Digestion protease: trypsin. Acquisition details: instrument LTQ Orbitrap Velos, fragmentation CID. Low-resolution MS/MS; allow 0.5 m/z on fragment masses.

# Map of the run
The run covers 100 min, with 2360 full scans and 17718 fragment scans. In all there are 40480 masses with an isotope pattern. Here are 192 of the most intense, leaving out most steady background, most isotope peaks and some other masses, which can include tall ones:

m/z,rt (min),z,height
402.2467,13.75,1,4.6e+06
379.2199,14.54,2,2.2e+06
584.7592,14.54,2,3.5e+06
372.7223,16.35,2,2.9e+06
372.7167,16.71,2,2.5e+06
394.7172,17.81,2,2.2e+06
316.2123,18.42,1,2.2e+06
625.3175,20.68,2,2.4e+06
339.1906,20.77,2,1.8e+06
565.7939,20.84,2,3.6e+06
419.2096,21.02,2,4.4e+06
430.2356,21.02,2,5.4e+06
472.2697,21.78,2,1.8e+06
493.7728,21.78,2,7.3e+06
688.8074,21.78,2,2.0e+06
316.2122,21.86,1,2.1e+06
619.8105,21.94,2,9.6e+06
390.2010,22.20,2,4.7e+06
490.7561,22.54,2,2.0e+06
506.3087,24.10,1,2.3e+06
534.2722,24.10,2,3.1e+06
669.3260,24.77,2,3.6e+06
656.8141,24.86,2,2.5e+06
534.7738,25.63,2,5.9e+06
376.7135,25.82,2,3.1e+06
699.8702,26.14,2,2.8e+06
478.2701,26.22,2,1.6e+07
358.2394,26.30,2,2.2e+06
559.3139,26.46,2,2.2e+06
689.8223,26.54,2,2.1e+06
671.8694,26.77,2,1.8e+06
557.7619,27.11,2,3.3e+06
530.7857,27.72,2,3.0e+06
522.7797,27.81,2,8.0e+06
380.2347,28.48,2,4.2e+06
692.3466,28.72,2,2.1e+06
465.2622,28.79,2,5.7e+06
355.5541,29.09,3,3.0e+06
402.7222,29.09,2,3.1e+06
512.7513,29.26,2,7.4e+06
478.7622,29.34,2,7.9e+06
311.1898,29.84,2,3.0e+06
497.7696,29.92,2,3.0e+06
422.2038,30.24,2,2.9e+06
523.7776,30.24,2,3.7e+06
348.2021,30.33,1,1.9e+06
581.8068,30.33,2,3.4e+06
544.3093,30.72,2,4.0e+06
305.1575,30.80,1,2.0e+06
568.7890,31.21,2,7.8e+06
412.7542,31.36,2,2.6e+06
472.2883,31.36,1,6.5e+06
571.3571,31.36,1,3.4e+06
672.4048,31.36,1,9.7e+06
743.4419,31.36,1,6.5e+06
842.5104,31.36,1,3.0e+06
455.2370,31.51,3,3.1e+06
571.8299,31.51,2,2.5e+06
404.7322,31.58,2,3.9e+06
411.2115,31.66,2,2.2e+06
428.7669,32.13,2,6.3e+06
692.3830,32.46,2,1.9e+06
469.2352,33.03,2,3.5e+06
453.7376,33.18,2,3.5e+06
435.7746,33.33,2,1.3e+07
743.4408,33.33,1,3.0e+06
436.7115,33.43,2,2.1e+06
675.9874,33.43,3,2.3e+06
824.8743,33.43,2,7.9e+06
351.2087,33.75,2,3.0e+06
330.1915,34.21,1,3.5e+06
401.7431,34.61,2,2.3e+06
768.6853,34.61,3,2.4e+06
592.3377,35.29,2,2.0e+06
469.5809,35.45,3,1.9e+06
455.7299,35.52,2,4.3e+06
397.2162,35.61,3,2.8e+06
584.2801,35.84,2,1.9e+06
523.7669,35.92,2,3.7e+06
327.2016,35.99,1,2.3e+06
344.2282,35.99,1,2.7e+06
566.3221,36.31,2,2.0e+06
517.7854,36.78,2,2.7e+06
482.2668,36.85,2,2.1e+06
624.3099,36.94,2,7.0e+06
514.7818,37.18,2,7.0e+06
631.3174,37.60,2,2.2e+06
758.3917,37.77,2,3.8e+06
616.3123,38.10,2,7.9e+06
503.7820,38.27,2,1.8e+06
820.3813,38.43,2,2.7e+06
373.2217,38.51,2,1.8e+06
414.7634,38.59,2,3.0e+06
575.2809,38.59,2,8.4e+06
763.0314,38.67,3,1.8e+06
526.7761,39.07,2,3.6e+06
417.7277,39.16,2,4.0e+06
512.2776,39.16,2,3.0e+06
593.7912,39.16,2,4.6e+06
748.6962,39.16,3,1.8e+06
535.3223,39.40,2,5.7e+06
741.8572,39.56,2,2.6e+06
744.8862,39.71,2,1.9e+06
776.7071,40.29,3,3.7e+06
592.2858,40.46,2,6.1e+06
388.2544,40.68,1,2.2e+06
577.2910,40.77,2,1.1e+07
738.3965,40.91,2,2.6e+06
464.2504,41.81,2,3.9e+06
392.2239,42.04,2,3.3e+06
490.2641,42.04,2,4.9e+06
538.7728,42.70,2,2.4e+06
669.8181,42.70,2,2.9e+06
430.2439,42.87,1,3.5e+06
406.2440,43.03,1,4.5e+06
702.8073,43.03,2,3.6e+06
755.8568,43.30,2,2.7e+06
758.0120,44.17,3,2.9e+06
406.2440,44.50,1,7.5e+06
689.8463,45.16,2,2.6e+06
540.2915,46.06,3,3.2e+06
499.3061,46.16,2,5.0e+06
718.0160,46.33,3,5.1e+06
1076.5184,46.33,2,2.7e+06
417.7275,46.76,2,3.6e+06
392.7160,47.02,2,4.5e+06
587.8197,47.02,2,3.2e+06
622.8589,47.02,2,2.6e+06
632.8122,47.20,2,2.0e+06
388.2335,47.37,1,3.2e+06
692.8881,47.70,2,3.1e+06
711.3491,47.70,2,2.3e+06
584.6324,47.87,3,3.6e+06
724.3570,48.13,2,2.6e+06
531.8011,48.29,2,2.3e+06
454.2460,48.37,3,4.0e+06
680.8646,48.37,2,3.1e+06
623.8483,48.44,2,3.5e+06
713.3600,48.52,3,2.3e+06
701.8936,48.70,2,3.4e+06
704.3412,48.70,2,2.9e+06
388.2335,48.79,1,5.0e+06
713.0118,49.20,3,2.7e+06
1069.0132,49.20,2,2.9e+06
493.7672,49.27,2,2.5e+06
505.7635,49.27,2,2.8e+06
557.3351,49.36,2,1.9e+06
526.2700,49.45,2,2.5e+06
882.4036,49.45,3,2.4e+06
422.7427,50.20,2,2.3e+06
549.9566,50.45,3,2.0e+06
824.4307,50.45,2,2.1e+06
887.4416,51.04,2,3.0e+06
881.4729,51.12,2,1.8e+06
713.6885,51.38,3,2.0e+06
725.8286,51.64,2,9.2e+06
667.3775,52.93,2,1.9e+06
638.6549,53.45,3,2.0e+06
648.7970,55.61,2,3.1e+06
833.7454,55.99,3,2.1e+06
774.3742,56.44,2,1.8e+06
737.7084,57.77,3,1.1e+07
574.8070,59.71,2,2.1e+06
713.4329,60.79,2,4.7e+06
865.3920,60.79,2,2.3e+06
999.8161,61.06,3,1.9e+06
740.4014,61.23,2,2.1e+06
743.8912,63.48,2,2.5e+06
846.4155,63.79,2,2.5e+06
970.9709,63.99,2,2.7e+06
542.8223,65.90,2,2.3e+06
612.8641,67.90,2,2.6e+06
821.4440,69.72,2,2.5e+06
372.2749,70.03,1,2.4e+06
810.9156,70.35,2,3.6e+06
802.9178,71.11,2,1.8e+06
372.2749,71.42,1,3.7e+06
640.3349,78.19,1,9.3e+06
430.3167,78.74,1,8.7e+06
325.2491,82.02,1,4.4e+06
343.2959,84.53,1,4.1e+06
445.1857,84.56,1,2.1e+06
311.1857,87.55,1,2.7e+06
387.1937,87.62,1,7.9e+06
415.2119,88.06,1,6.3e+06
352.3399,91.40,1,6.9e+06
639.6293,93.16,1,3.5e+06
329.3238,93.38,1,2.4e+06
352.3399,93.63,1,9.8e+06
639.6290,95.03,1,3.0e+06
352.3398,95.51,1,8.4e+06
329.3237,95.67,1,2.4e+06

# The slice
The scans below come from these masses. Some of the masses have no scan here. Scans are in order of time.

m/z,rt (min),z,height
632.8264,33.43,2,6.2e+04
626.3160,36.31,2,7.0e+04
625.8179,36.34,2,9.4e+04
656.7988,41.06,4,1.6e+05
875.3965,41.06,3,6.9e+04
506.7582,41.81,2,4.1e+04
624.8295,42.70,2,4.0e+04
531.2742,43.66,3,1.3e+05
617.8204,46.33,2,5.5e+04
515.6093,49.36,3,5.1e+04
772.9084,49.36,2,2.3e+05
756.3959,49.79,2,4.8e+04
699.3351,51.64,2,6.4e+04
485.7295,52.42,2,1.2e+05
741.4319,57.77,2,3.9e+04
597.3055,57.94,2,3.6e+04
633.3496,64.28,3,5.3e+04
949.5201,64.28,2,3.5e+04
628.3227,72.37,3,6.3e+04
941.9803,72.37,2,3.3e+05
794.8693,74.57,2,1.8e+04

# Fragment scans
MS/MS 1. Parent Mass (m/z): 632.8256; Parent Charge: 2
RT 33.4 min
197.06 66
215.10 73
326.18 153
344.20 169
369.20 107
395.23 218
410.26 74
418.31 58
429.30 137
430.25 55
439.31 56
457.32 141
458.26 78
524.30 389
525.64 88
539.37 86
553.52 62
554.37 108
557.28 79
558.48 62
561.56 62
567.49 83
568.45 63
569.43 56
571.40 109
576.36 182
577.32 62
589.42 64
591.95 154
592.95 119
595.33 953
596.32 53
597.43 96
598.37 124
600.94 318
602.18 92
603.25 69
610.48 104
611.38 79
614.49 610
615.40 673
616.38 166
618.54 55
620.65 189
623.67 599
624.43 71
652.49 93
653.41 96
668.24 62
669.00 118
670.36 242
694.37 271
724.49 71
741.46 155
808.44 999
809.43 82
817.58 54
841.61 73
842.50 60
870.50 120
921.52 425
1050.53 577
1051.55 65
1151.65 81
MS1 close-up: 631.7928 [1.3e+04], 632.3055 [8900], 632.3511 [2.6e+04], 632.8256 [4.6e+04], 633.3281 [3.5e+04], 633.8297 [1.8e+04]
Annotated peaks: 197.06: b2-H2O | 215.10: b2 | 326.18: b3-H2O | 344.20: b3 | 395.23: y3 | 429.30: a4 | 439.31: b4-H2O | 457.32: b4 | 524.30: y4 | 554.37: b5-NH3 | 567.49: y10-H2O 2+ | 571.40: b5 | 576.36: y10 2+ | 595.33: y5 | 596.32: y5 isotope | 623.67: precursor-H2O 2+ | 652.49: b6-H2O | 653.41: b6-NH3 | 670.36: b6 | 694.37: y6 | 724.49: b7-NH3 | 741.46: b7 | 808.44: y7 | 809.43: y7 isotope | 870.50: b8 | 921.52: y8 | 1050.53: y9 | 1051.55: y9 isotope | 1151.65: y10
Top hit: ITEINVAETM[Oxidation]K (prob. 99%)

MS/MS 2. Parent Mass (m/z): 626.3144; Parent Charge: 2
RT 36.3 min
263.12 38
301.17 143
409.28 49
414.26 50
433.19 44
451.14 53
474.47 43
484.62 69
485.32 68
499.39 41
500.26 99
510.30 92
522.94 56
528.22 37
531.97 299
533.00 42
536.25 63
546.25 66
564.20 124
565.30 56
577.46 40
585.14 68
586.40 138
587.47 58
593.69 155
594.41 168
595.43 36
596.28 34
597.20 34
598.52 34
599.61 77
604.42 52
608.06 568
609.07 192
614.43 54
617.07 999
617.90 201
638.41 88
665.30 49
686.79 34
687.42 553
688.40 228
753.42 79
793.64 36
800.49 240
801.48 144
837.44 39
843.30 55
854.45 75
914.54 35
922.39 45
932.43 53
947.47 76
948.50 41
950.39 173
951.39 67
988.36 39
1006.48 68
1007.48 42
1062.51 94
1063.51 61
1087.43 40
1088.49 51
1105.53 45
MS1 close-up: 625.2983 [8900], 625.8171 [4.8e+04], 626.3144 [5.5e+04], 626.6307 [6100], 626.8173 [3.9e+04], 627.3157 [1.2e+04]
Annotated peaks: 301.17: y3 | 414.26: y4 | 433.19: b4-H2O | 451.14: b4 | 485.32: y5 | 531.97: y10 2+ | 536.25: a5 | 546.25: b5-H2O | 564.20: b5 | 565.30: b5 isotope | 586.40: y6 | 587.47: y6 isotope | 617.07: precursor-H2O 2+ | 665.30: b6 | 687.42: y7 | 688.40: y7 isotope | 800.49: y8 | 801.48: y8 isotope | 837.44: b8 | 922.39: a9 | 932.43: b9-H2O | 947.47: y9 | 948.50: y9 isotope | 950.39: b9 | 951.39: b9 isotope | 1007.48: b10 | 1062.51: y10 | 1063.51: y10 isotope
Top hit: STDM[Oxidation]ITTAIGPK picked at isotope +1 (prob. 90%)

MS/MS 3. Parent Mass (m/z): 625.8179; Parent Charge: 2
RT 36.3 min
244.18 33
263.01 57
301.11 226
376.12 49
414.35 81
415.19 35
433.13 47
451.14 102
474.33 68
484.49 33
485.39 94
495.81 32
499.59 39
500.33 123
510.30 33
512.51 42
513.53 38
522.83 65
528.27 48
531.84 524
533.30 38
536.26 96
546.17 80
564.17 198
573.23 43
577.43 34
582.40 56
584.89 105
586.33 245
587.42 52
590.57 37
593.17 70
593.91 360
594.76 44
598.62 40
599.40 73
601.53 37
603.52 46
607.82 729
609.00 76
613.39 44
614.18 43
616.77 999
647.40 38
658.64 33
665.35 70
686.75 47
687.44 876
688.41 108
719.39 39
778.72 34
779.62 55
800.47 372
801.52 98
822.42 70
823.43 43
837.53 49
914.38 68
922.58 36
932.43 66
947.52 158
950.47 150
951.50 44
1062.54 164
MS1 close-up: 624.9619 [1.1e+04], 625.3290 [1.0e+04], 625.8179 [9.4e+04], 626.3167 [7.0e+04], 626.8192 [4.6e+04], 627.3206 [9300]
Annotated peaks: 244.18: y2 | 301.11: y3 | 414.35: y4 | 433.13: b4-H2O | 451.14: b4 | 474.33: y9 2+ | 485.39: y5 | 531.84: y10 2+ | 536.26: a5 | 546.17: b5-H2O | 564.17: b5 | 582.40: y11 2+ | 586.33: y6 | 587.42: y6 isotope | 616.77: precursor-H2O 2+ | 665.35: b6 | 687.44: y7 | 688.41: y7 isotope | 800.47: y8 | 801.52: y8 isotope | 932.43: b9-H2O | 947.52: y9 | 950.47: b9 | 951.50: b9 isotope | 1062.54: y10
Top hit: STDM[Oxidation]ITTAIGPK (prob. 99%)

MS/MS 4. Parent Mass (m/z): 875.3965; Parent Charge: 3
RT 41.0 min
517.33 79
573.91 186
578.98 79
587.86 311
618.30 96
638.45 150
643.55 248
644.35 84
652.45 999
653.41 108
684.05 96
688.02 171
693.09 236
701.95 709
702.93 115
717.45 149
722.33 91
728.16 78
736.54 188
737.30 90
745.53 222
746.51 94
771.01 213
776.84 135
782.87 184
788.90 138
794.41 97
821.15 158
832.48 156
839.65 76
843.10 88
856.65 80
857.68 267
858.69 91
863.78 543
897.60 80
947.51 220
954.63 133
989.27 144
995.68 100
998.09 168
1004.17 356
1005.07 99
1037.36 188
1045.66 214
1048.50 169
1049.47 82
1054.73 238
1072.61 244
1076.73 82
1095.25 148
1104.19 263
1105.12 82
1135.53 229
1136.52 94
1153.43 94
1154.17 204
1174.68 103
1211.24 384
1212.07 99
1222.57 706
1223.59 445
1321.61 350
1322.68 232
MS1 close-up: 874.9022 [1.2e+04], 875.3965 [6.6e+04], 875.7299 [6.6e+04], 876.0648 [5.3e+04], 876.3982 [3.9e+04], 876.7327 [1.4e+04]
Annotated peaks: 517.33: y5 | 587.86: b10 2+ | 618.30: b5 | 652.45: b11 2+ | 701.95: b12 2+ | 717.45: y7 | 745.53: b13 2+ | 788.90: b14 2+ | 794.41: y15 2+ | 832.48: y8 | 839.65: b15 2+ | 947.51: y9 | 954.63: b17 2+ | 998.09: b18 2+ | 1004.17: y19 2+ | 1037.36: b9 | 1048.50: y10 | 1049.47: y10 isotope | 1054.73: b19 2+ | 1072.61: y20 2+ | 1104.19: b20 2+ | 1135.53: y11 | 1136.52: y11 isotope | 1153.43: b21 2+ | 1211.24: b22 2+ | 1222.57: y12 | 1223.59: y12 isotope | 1321.61: y13 | 1322.68: y13 isotope
Top hit: YDTTHGTFNHEVSSTDDSIVVDGK (prob. 99%)

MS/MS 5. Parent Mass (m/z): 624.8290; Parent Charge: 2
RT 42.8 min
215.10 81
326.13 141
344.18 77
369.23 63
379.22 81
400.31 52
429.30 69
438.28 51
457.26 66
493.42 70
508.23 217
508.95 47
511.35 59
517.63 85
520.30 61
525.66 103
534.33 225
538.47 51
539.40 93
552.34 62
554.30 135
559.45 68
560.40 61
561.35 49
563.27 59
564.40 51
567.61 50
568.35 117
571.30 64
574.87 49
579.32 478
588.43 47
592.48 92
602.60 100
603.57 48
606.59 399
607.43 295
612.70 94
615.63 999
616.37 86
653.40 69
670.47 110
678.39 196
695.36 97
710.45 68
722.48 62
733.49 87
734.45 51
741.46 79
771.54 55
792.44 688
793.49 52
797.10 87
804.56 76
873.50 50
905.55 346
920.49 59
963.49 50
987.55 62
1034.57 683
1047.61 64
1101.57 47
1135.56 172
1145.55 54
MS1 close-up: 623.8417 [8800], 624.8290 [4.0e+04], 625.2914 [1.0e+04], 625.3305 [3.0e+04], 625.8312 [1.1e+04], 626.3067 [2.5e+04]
Against scan 1, the neutral mass is about 15.99 Da lighter. The peaks in common include that scan's b2, b3, b4, b5, b6 and b7. Shifted by that mass: scan 1's y3 to 379.22, y4 to 508.23, y5 to 579.32, y6 to 678.39, y7 to 792.44.
Annotated peaks: 215.10: b2 | 326.13: b3-H2O | 344.18: b3 | 379.22: y3 | 429.30: a4 | 457.26: b4 | 508.23: y4 | 554.30: b5-NH3 | 568.35: y10 2+ | 571.30: b5 | 579.32: y5 | 615.63: precursor-H2O 2+ | 653.40: b6-NH3 | 670.47: b6 | 678.39: y6 | 741.46: b7 | 792.44: y7 | 793.49: y7 isotope | 905.55: y8 | 1034.57: y9 | 1135.56: y10
Top hit: ITEINVAETMK (prob. 99%)

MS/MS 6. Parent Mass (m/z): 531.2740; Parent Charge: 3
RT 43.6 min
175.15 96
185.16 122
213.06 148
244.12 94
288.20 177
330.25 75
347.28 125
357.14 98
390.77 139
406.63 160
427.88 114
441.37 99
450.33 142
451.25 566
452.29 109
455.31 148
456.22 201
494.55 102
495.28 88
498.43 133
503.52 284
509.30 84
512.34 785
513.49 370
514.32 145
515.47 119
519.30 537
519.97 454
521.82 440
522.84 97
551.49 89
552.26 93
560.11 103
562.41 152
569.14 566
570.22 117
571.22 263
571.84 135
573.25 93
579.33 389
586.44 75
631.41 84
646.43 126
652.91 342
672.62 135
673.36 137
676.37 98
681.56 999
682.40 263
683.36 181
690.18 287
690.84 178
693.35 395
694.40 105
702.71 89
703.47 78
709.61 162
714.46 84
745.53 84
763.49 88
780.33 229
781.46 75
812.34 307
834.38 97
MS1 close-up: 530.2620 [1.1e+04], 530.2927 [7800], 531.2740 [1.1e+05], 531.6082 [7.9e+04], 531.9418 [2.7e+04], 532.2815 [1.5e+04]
Annotated peaks: 175.15: y1 | 185.16: a2 | 213.06: b2 | 288.20: y2 | 347.28: y5 2+ | 390.77: y6 2+ | 406.63: b7 2+ | 441.37: b8-H2O 2+ | 450.33: b8 2+ | 451.25: y3 | 452.29: y3 isotope | 455.31: y7 2+ | 456.22: b4 | 512.34: y8 2+ | 552.26: b5-NH3 | 569.14: y9 2+ | 571.22: b10 2+ | 579.33: y4 | 652.91: b11 2+ | 676.37: y5-NH3 | 693.35: y5 | 694.40: y5 isotope | 709.61: b12 2+ | 780.33: y6 | 781.46: y6 isotope | 812.34: b7
Top hit: LVDQINESNQYIR (prob. 99%)

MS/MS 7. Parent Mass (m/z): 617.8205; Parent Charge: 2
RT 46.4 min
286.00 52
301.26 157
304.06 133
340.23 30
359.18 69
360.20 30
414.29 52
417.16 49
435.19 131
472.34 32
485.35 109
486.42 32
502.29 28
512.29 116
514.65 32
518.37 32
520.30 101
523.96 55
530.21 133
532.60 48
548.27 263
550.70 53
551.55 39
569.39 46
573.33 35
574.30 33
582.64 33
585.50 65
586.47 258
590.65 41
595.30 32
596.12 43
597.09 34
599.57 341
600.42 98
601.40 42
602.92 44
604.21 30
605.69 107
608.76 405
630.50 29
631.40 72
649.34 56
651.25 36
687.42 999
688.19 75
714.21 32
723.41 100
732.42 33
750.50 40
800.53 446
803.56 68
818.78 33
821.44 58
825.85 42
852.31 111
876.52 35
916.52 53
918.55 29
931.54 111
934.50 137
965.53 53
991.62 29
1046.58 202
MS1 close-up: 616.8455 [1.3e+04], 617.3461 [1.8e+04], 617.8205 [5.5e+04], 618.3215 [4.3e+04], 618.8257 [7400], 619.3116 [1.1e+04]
Relative to scan 3, the neutral mass is about 15.99 Da lighter. Recurring here: scan 3's y3, y4, y5, y6, y7 and y8. Moved by the same mass: that scan's b4 to 435.19, b5 to 548.27, b6 to 649.34, b9 to 934.50, y9 to 931.54.
Annotated peaks: 301.26: y3 | 304.06: b3 | 414.29: y4 | 417.16: b4-H2O | 435.19: b4 | 485.35: y5 | 486.42: y5 isotope | 520.30: a5 | 530.21: b5-H2O | 548.27: b5 | 569.39: y6-NH3 | 586.47: y6 | 608.76: precursor-H2O 2+ | 631.40: b6-H2O | 649.34: b6 | 687.42: y7 | 732.42: b7-H2O | 750.50: b7 | 800.53: y8 | 821.44: b8 | 916.52: b9-H2O | 931.54: y9 | 934.50: b9 | 991.62: b10 | 1046.58: y10
Top hit: STDMITTAIGPK (prob. 99%)

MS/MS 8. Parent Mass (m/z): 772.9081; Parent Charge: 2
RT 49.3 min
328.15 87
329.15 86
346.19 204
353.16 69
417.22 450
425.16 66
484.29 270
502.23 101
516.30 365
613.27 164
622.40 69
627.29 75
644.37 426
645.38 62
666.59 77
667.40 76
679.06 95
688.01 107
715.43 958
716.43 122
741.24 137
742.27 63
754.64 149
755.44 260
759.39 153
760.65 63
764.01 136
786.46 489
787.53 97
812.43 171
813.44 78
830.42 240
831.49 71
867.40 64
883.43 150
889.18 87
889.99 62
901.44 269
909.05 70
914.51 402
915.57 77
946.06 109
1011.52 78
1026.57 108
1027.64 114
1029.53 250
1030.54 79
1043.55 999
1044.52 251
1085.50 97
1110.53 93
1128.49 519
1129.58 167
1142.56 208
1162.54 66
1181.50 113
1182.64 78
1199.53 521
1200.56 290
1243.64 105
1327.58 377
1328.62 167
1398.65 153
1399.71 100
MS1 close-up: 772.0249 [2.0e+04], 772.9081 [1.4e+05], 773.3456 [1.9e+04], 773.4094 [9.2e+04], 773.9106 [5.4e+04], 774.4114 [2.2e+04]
Annotated peaks: 328.15: y3-H2O | 346.19: y3 | 417.22: y4 | 484.29: b5-H2O | 502.23: b5 | 516.30: y5 | 613.27: b6-H2O | 622.40: y12 2+ | 627.29: y6-NH3 | 644.37: y6 | 645.38: y6 isotope | 688.01: y13 2+ | 715.43: y7 | 716.43: y7 isotope | 759.39: b7 | 764.01: precursor-H2O 2+ | 786.46: y8 | 787.53: y8 isotope | 812.43: b8-H2O | 830.42: b8 | 831.49: b8 isotope | 883.43: b9-H2O | 901.44: b9 | 914.51: y9 | 915.57: y9 isotope | 1011.52: b10-H2O | 1026.57: y10-NH3 | 1029.53: b10 | 1030.54: b10 isotope | 1043.55: y10 | 1044.52: y10 isotope | 1110.53: b11-H2O | 1128.49: b11 | 1129.58: b11 isotope | 1142.56: y11 | 1181.50: b12-H2O | 1199.53: b12 | 1200.56: b12 isotope | 1243.64: y12 | 1327.58: b13 | 1328.62: b13 isotope | 1398.65: b14 | 1399.71: b14 isotope
Top hit: GLMTVEQAAQVAQAK (prob. 99%)

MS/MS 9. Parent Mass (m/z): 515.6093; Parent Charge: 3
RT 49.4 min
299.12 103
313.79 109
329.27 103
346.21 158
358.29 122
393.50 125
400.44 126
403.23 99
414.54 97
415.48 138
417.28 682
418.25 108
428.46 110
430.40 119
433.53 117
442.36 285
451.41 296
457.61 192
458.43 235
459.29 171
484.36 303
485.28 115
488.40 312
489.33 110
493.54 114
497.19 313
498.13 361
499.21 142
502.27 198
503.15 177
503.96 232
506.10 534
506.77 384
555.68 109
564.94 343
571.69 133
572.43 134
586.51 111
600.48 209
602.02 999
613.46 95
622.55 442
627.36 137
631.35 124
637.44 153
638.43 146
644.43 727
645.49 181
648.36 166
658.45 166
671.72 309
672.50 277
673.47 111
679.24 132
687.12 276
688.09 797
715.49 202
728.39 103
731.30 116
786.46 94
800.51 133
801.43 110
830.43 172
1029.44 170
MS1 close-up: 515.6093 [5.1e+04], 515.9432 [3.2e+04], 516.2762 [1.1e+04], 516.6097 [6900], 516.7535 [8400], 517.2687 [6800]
Same neutral mass as scan 8, in a different charge state and at about the same time. Recurring here: that scan's b10, y3, y4, y6, y7, y8, y12 2+ and y13 2+.
Annotated peaks: 346.21: y3 | 358.29: y7 2+ | 403.23: b4 | 417.28: y4 | 418.25: y4 isotope | 451.41: b9 2+ | 484.36: b5-H2O | 485.28: b5-H2O isotope | 502.27: b5 | 564.94: b11 2+ | 600.48: b12 2+ | 622.55: y12 2+ | 627.36: y6-NH3 | 631.35: b6 | 644.43: y6 | 645.49: y6 isotope | 688.09: y13 2+ | 715.49: y7 | 786.46: y8 | 830.43: b8 | 1029.44: b10
Top hit: GLMTVEQAAQVAQAK (prob. 99%)

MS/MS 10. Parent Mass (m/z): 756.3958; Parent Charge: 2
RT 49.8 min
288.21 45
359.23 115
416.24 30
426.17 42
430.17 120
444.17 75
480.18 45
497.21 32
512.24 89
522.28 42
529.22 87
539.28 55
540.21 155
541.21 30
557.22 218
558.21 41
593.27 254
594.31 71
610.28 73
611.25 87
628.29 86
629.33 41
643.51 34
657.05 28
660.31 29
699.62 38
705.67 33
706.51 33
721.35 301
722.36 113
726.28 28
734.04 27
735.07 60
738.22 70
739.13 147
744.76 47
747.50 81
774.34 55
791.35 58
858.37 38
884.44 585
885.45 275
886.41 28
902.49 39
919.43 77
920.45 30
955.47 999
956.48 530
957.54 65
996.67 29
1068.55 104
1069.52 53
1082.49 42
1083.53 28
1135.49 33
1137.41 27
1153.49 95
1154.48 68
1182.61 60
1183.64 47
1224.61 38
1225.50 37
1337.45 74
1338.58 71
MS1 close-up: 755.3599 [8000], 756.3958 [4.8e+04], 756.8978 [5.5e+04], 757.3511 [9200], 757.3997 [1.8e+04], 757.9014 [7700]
Annotated peaks: 288.21: y2 | 359.23: y3 | 416.24: a4 | 426.17: b4-H2O | 430.17: y4 | 444.17: b4 | 529.22: a5 | 539.28: b5-H2O | 540.21: b5-NH3 | 541.21: b5-NH3 isotope | 557.22: b5 | 558.21: b5 isotope | 593.27: y5 | 594.31: y5 isotope | 610.28: b6-H2O | 611.25: b6-NH3 | 628.29: b6 | 629.33: b6 isotope | 721.35: y6 | 722.36: y6 isotope | 747.50: precursor-H2O 2+ | 774.34: b7-NH3 | 791.35: b7 | 884.44: y7 | 885.45: y7 isotope | 919.43: b8 | 920.45: b8 isotope | 955.47: y8 | 956.48: y8 isotope | 1068.55: y9 | 1069.52: y9 isotope | 1082.49: b9 | 1083.53: b9 isotope | 1135.49: b10-H2O | 1153.49: b10 | 1154.48: b10 isotope | 1182.61: y10 | 1183.64: y10 isotope | 1224.61: b11
Top hit: ISENIAYQYAAIR (prob. 99%)

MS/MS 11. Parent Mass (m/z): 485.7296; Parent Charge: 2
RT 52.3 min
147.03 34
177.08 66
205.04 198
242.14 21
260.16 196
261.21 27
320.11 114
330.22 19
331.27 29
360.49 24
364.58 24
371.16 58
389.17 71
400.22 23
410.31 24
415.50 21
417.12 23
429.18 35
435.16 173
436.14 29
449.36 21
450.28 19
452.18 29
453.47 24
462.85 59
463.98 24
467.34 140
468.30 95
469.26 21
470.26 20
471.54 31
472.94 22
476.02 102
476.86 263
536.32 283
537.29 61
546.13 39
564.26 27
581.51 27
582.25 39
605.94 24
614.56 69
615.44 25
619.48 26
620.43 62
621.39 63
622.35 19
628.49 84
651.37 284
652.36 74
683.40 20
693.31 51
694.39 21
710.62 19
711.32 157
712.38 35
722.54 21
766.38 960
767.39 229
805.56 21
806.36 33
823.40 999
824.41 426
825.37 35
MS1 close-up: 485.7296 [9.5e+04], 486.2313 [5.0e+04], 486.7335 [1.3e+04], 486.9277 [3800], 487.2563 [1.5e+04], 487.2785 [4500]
Annotated peaks: 147.03: y1 | 177.08: a2 | 205.04: b2 | 260.16: y2 | 320.11: b3 | 389.17: y3 | 417.12: b4-H2O | 435.16: b4 | 436.14: b4 isotope | 476.86: precursor-H2O 2+ | 536.32: y4 | 537.29: y4 isotope | 564.26: b5-H2O | 582.25: b5 | 651.37: y5 | 652.36: y5 isotope | 693.31: b6-H2O | 694.39: b6-H2O isotope | 711.32: b6 | 712.38: b6 isotope | 766.38: y6 | 767.39: y6 isotope | 823.40: y7
Top hit: FGDDFELK (prob. 99%)

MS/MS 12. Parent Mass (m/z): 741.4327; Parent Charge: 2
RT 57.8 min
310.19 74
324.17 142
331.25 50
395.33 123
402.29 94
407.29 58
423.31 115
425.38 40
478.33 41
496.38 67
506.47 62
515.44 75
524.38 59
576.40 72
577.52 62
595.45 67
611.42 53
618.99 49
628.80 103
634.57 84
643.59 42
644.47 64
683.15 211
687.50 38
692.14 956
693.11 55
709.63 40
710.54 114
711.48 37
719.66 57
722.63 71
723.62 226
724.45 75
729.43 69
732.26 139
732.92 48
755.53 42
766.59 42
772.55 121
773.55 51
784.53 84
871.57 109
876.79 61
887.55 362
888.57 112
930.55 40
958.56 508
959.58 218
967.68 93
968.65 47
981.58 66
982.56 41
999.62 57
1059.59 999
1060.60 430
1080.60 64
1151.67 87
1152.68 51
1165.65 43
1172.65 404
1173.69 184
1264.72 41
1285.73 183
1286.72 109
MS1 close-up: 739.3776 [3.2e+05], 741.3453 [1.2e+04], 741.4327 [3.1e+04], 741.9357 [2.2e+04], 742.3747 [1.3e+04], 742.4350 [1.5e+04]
Annotated peaks: 310.19: b3 | 331.25: y3 | 395.33: a4 | 402.29: y4 | 423.31: b4 | 496.38: a5 | 506.47: b5-H2O | 515.44: y5 | 524.38: b5 | 595.45: b6 | 634.57: y12-H2O 2+ | 643.59: y12 2+ | 644.47: y6 | 683.15: y13-H2O 2+ | 692.14: y13 2+ | 710.54: b7 | 711.48: b7 isotope | 732.26: precursor-H2O 2+ | 755.53: y7-NH3 | 772.55: y7 | 773.55: y7 isotope | 887.55: y8 | 888.57: y8 isotope | 958.56: y9 | 959.58: y9 isotope | 967.68: b9 | 968.65: b9 isotope | 1059.59: y10 | 1060.60: y10 isotope | 1080.60: b10 | 1151.67: b11 | 1152.68: b11 isotope | 1172.65: y11 | 1173.69: y11 isotope | 1264.72: b12 | 1285.73: y12 | 1286.72: y12 isotope
Top hit: VPLLTADQEIALAK (prob. 99%)

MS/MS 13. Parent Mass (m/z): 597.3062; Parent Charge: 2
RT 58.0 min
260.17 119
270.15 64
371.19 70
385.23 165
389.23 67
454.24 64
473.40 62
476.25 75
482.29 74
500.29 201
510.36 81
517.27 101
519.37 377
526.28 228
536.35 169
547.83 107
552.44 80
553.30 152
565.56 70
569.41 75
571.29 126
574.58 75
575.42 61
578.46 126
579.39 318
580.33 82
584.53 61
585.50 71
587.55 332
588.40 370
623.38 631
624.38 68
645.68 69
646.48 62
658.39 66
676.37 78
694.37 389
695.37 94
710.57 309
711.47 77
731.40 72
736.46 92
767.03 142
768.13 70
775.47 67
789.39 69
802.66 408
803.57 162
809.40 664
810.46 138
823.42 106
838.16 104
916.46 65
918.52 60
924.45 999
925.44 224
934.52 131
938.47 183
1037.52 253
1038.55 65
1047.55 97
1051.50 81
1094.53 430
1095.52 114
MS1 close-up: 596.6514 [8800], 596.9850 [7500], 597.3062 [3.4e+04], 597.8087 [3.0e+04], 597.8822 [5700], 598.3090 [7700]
Annotated peaks: 260.17: y2 | 270.15: b3 | 371.19: y3-H2O | 385.23: b4 | 389.23: y3 | 482.29: b5-H2O | 500.29: b5 | 510.36: y9-H2O 2+ | 519.37: y9 2+ | 536.35: y4 | 547.83: y10 2+ | 553.30: b6-H2O | 571.29: b6 | 588.40: precursor-H2O 2+ | 623.38: y5 | 624.38: y5 isotope | 658.39: b7 | 676.37: y6-H2O | 694.37: y6 | 695.37: y6 isotope | 809.40: y7 | 810.46: y7 isotope | 916.46: b9-H2O | 924.45: y8 | 925.44: y8 isotope | 934.52: b9 | 1037.52: y9 | 1038.55: y9 isotope | 1047.55: b10 | 1094.53: y10 | 1095.52: y10 isotope
Top hit: VGLDDASFEIK (prob. 99%)

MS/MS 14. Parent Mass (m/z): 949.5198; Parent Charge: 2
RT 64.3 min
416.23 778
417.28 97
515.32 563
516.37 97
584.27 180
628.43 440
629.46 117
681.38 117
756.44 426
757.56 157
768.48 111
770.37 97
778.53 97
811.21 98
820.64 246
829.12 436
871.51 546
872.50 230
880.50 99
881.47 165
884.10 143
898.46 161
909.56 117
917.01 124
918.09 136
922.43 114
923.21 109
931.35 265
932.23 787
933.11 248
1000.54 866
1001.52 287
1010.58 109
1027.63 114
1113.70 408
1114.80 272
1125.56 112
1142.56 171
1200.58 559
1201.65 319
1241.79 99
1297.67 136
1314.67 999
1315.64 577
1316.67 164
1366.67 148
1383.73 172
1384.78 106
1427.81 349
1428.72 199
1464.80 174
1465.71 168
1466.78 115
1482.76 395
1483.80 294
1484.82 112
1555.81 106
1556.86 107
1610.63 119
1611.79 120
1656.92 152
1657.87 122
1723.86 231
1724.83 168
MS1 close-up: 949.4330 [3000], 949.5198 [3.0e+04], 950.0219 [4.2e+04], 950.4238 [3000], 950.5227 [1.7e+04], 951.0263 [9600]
Annotated peaks: 416.23: y3 | 417.28: y3 isotope | 515.32: y4 | 516.37: y4 isotope | 584.27: b5 | 628.43: y5 | 629.46: y5 isotope | 681.38: b6-NH3 | 756.44: y6 | 757.56: y6 isotope | 768.48: b7-NH3 | 778.53: y13 2+ | 829.12: y14 2+ | 871.51: y7 | 872.50: y7 isotope | 880.50: b8-H2O | 881.47: b8-NH3 | 884.10: y15-H2O 2+ | 898.46: b8 | 1000.54: y8 | 1001.52: y8 isotope | 1010.58: b9-NH3 | 1027.63: b9 | 1113.70: y9 | 1114.80: y9 isotope | 1125.56: b10-NH3 | 1142.56: b10 | 1200.58: y10 | 1201.65: y10 isotope | 1297.67: y11-NH3 | 1314.67: y11 | 1315.64: y11 isotope | 1366.67: b12-NH3 | 1383.73: b12 | 1384.78: b12 isotope | 1427.81: y12 | 1428.72: y12 isotope | 1464.80: b13-H2O | 1482.76: b13 | 1483.80: b13 isotope | 1555.81: y13 | 1556.86: y13 isotope | 1656.92: y14 | 1657.87: y14 isotope | 1723.86: b15 | 1724.83: b15 isotope
Top hit: LQTQINSLEDQLVQIR (prob. 99%)

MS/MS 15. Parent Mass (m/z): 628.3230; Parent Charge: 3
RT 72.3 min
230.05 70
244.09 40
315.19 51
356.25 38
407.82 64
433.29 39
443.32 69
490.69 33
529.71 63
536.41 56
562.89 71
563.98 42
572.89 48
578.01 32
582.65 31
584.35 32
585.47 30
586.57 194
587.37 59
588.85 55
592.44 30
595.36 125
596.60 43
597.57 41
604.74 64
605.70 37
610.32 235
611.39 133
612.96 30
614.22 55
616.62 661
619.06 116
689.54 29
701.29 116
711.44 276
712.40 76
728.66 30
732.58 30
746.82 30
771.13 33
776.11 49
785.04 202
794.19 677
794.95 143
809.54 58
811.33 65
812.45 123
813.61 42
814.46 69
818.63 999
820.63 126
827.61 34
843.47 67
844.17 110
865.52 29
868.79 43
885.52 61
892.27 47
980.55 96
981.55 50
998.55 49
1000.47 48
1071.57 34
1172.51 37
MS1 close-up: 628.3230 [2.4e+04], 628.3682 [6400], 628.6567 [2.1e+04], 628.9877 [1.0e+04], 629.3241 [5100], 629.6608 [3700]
Annotated peaks: 230.05: b2 | 244.09: y2 | 315.19: y3 | 356.25: y6 2+ | 443.32: b9 2+ | 536.41: b11 2+ | 586.57: b12 2+ | 701.29: b7 | 711.44: y6 | 712.40: y6 isotope | 785.04: b15 2+ | 812.45: y7 | 813.61: y7 isotope | 814.46: b8 | 818.63: y16-H2O 2+ | 820.63: b16 2+ | 827.61: y16 2+ | 865.52: y8-H2O | 885.52: b9 | 980.55: y9-H2O | 998.55: y9 | 1000.47: b10 | 1071.57: b11 | 1172.51: b12
Top hit: TQGDAIDLADATPWIAPK (prob. 99%)

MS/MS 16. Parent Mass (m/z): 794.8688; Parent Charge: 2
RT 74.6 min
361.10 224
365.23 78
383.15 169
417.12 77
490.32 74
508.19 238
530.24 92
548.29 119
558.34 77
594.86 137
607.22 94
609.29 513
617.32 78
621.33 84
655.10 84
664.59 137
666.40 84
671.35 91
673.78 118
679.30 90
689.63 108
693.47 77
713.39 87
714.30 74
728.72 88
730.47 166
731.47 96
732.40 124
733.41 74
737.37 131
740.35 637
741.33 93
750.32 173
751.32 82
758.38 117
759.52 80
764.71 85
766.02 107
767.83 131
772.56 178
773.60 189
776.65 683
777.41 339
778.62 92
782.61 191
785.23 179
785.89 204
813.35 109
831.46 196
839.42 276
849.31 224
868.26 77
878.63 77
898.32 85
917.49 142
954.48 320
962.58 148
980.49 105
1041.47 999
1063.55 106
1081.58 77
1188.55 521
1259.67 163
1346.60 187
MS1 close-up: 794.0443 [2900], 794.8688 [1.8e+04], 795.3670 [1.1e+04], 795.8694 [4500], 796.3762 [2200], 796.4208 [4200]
Annotated peaks: 361.10: y3 | 383.15: b4-H2O | 490.32: y4-H2O | 508.19: y4 | 530.24: b5-H2O | 548.29: b5 | 594.86: y10 2+ | 607.22: a6 | 609.29: y5 | 617.32: b6-H2O | 673.78: y12 2+ | 730.47: y13 2+ | 732.40: b7-H2O | 733.41: b7-H2O isotope | 740.35: y6 | 741.33: y6 isotope | 750.32: b7 | 751.32: b7 isotope | 785.89: precursor-H2O 2+ | 831.46: b8-H2O | 839.42: y7 | 849.31: b8 | 954.48: y8 | 980.49: b9 | 1041.47: y9 | 1063.55: b10-H2O | 1081.58: b10 | 1188.55: y10 | 1259.67: y11 | 1346.60: y12
Top hit: ELSAFSDVMTFGER (prob. 99%)

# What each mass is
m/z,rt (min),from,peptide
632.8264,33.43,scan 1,ITEINVAETM[Oxidation]K
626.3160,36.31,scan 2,STDM[Oxidation]ITTAIGPK picked at isotope +1
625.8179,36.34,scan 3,STDM[Oxidation]ITTAIGPK
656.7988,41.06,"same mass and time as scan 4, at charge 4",YDTTHGTFNHEVSSTDDSIVVDGK
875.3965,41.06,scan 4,YDTTHGTFNHEVSSTDDSIVVDGK
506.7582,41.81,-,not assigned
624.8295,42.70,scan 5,ITEINVAETMK
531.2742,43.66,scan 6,LVDQINESNQYIR
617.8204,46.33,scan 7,STDMITTAIGPK
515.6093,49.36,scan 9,GLMTVEQAAQVAQAK
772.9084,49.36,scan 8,GLMTVEQAAQVAQAK
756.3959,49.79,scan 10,ISENIAYQYAAIR
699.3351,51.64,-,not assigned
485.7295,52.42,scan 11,FGDDFELK
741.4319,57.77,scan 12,VPLLTADQEIALAK
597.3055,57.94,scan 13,VGLDDASFEIK
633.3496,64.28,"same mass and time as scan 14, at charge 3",LQTQINSLEDQLVQIR
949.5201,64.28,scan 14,LQTQINSLEDQLVQIR
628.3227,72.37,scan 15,TQGDAIDLADATPWIAPK
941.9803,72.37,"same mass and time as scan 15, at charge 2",TQGDAIDLADATPWIAPK
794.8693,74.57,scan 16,ELSAFSDVMTFGER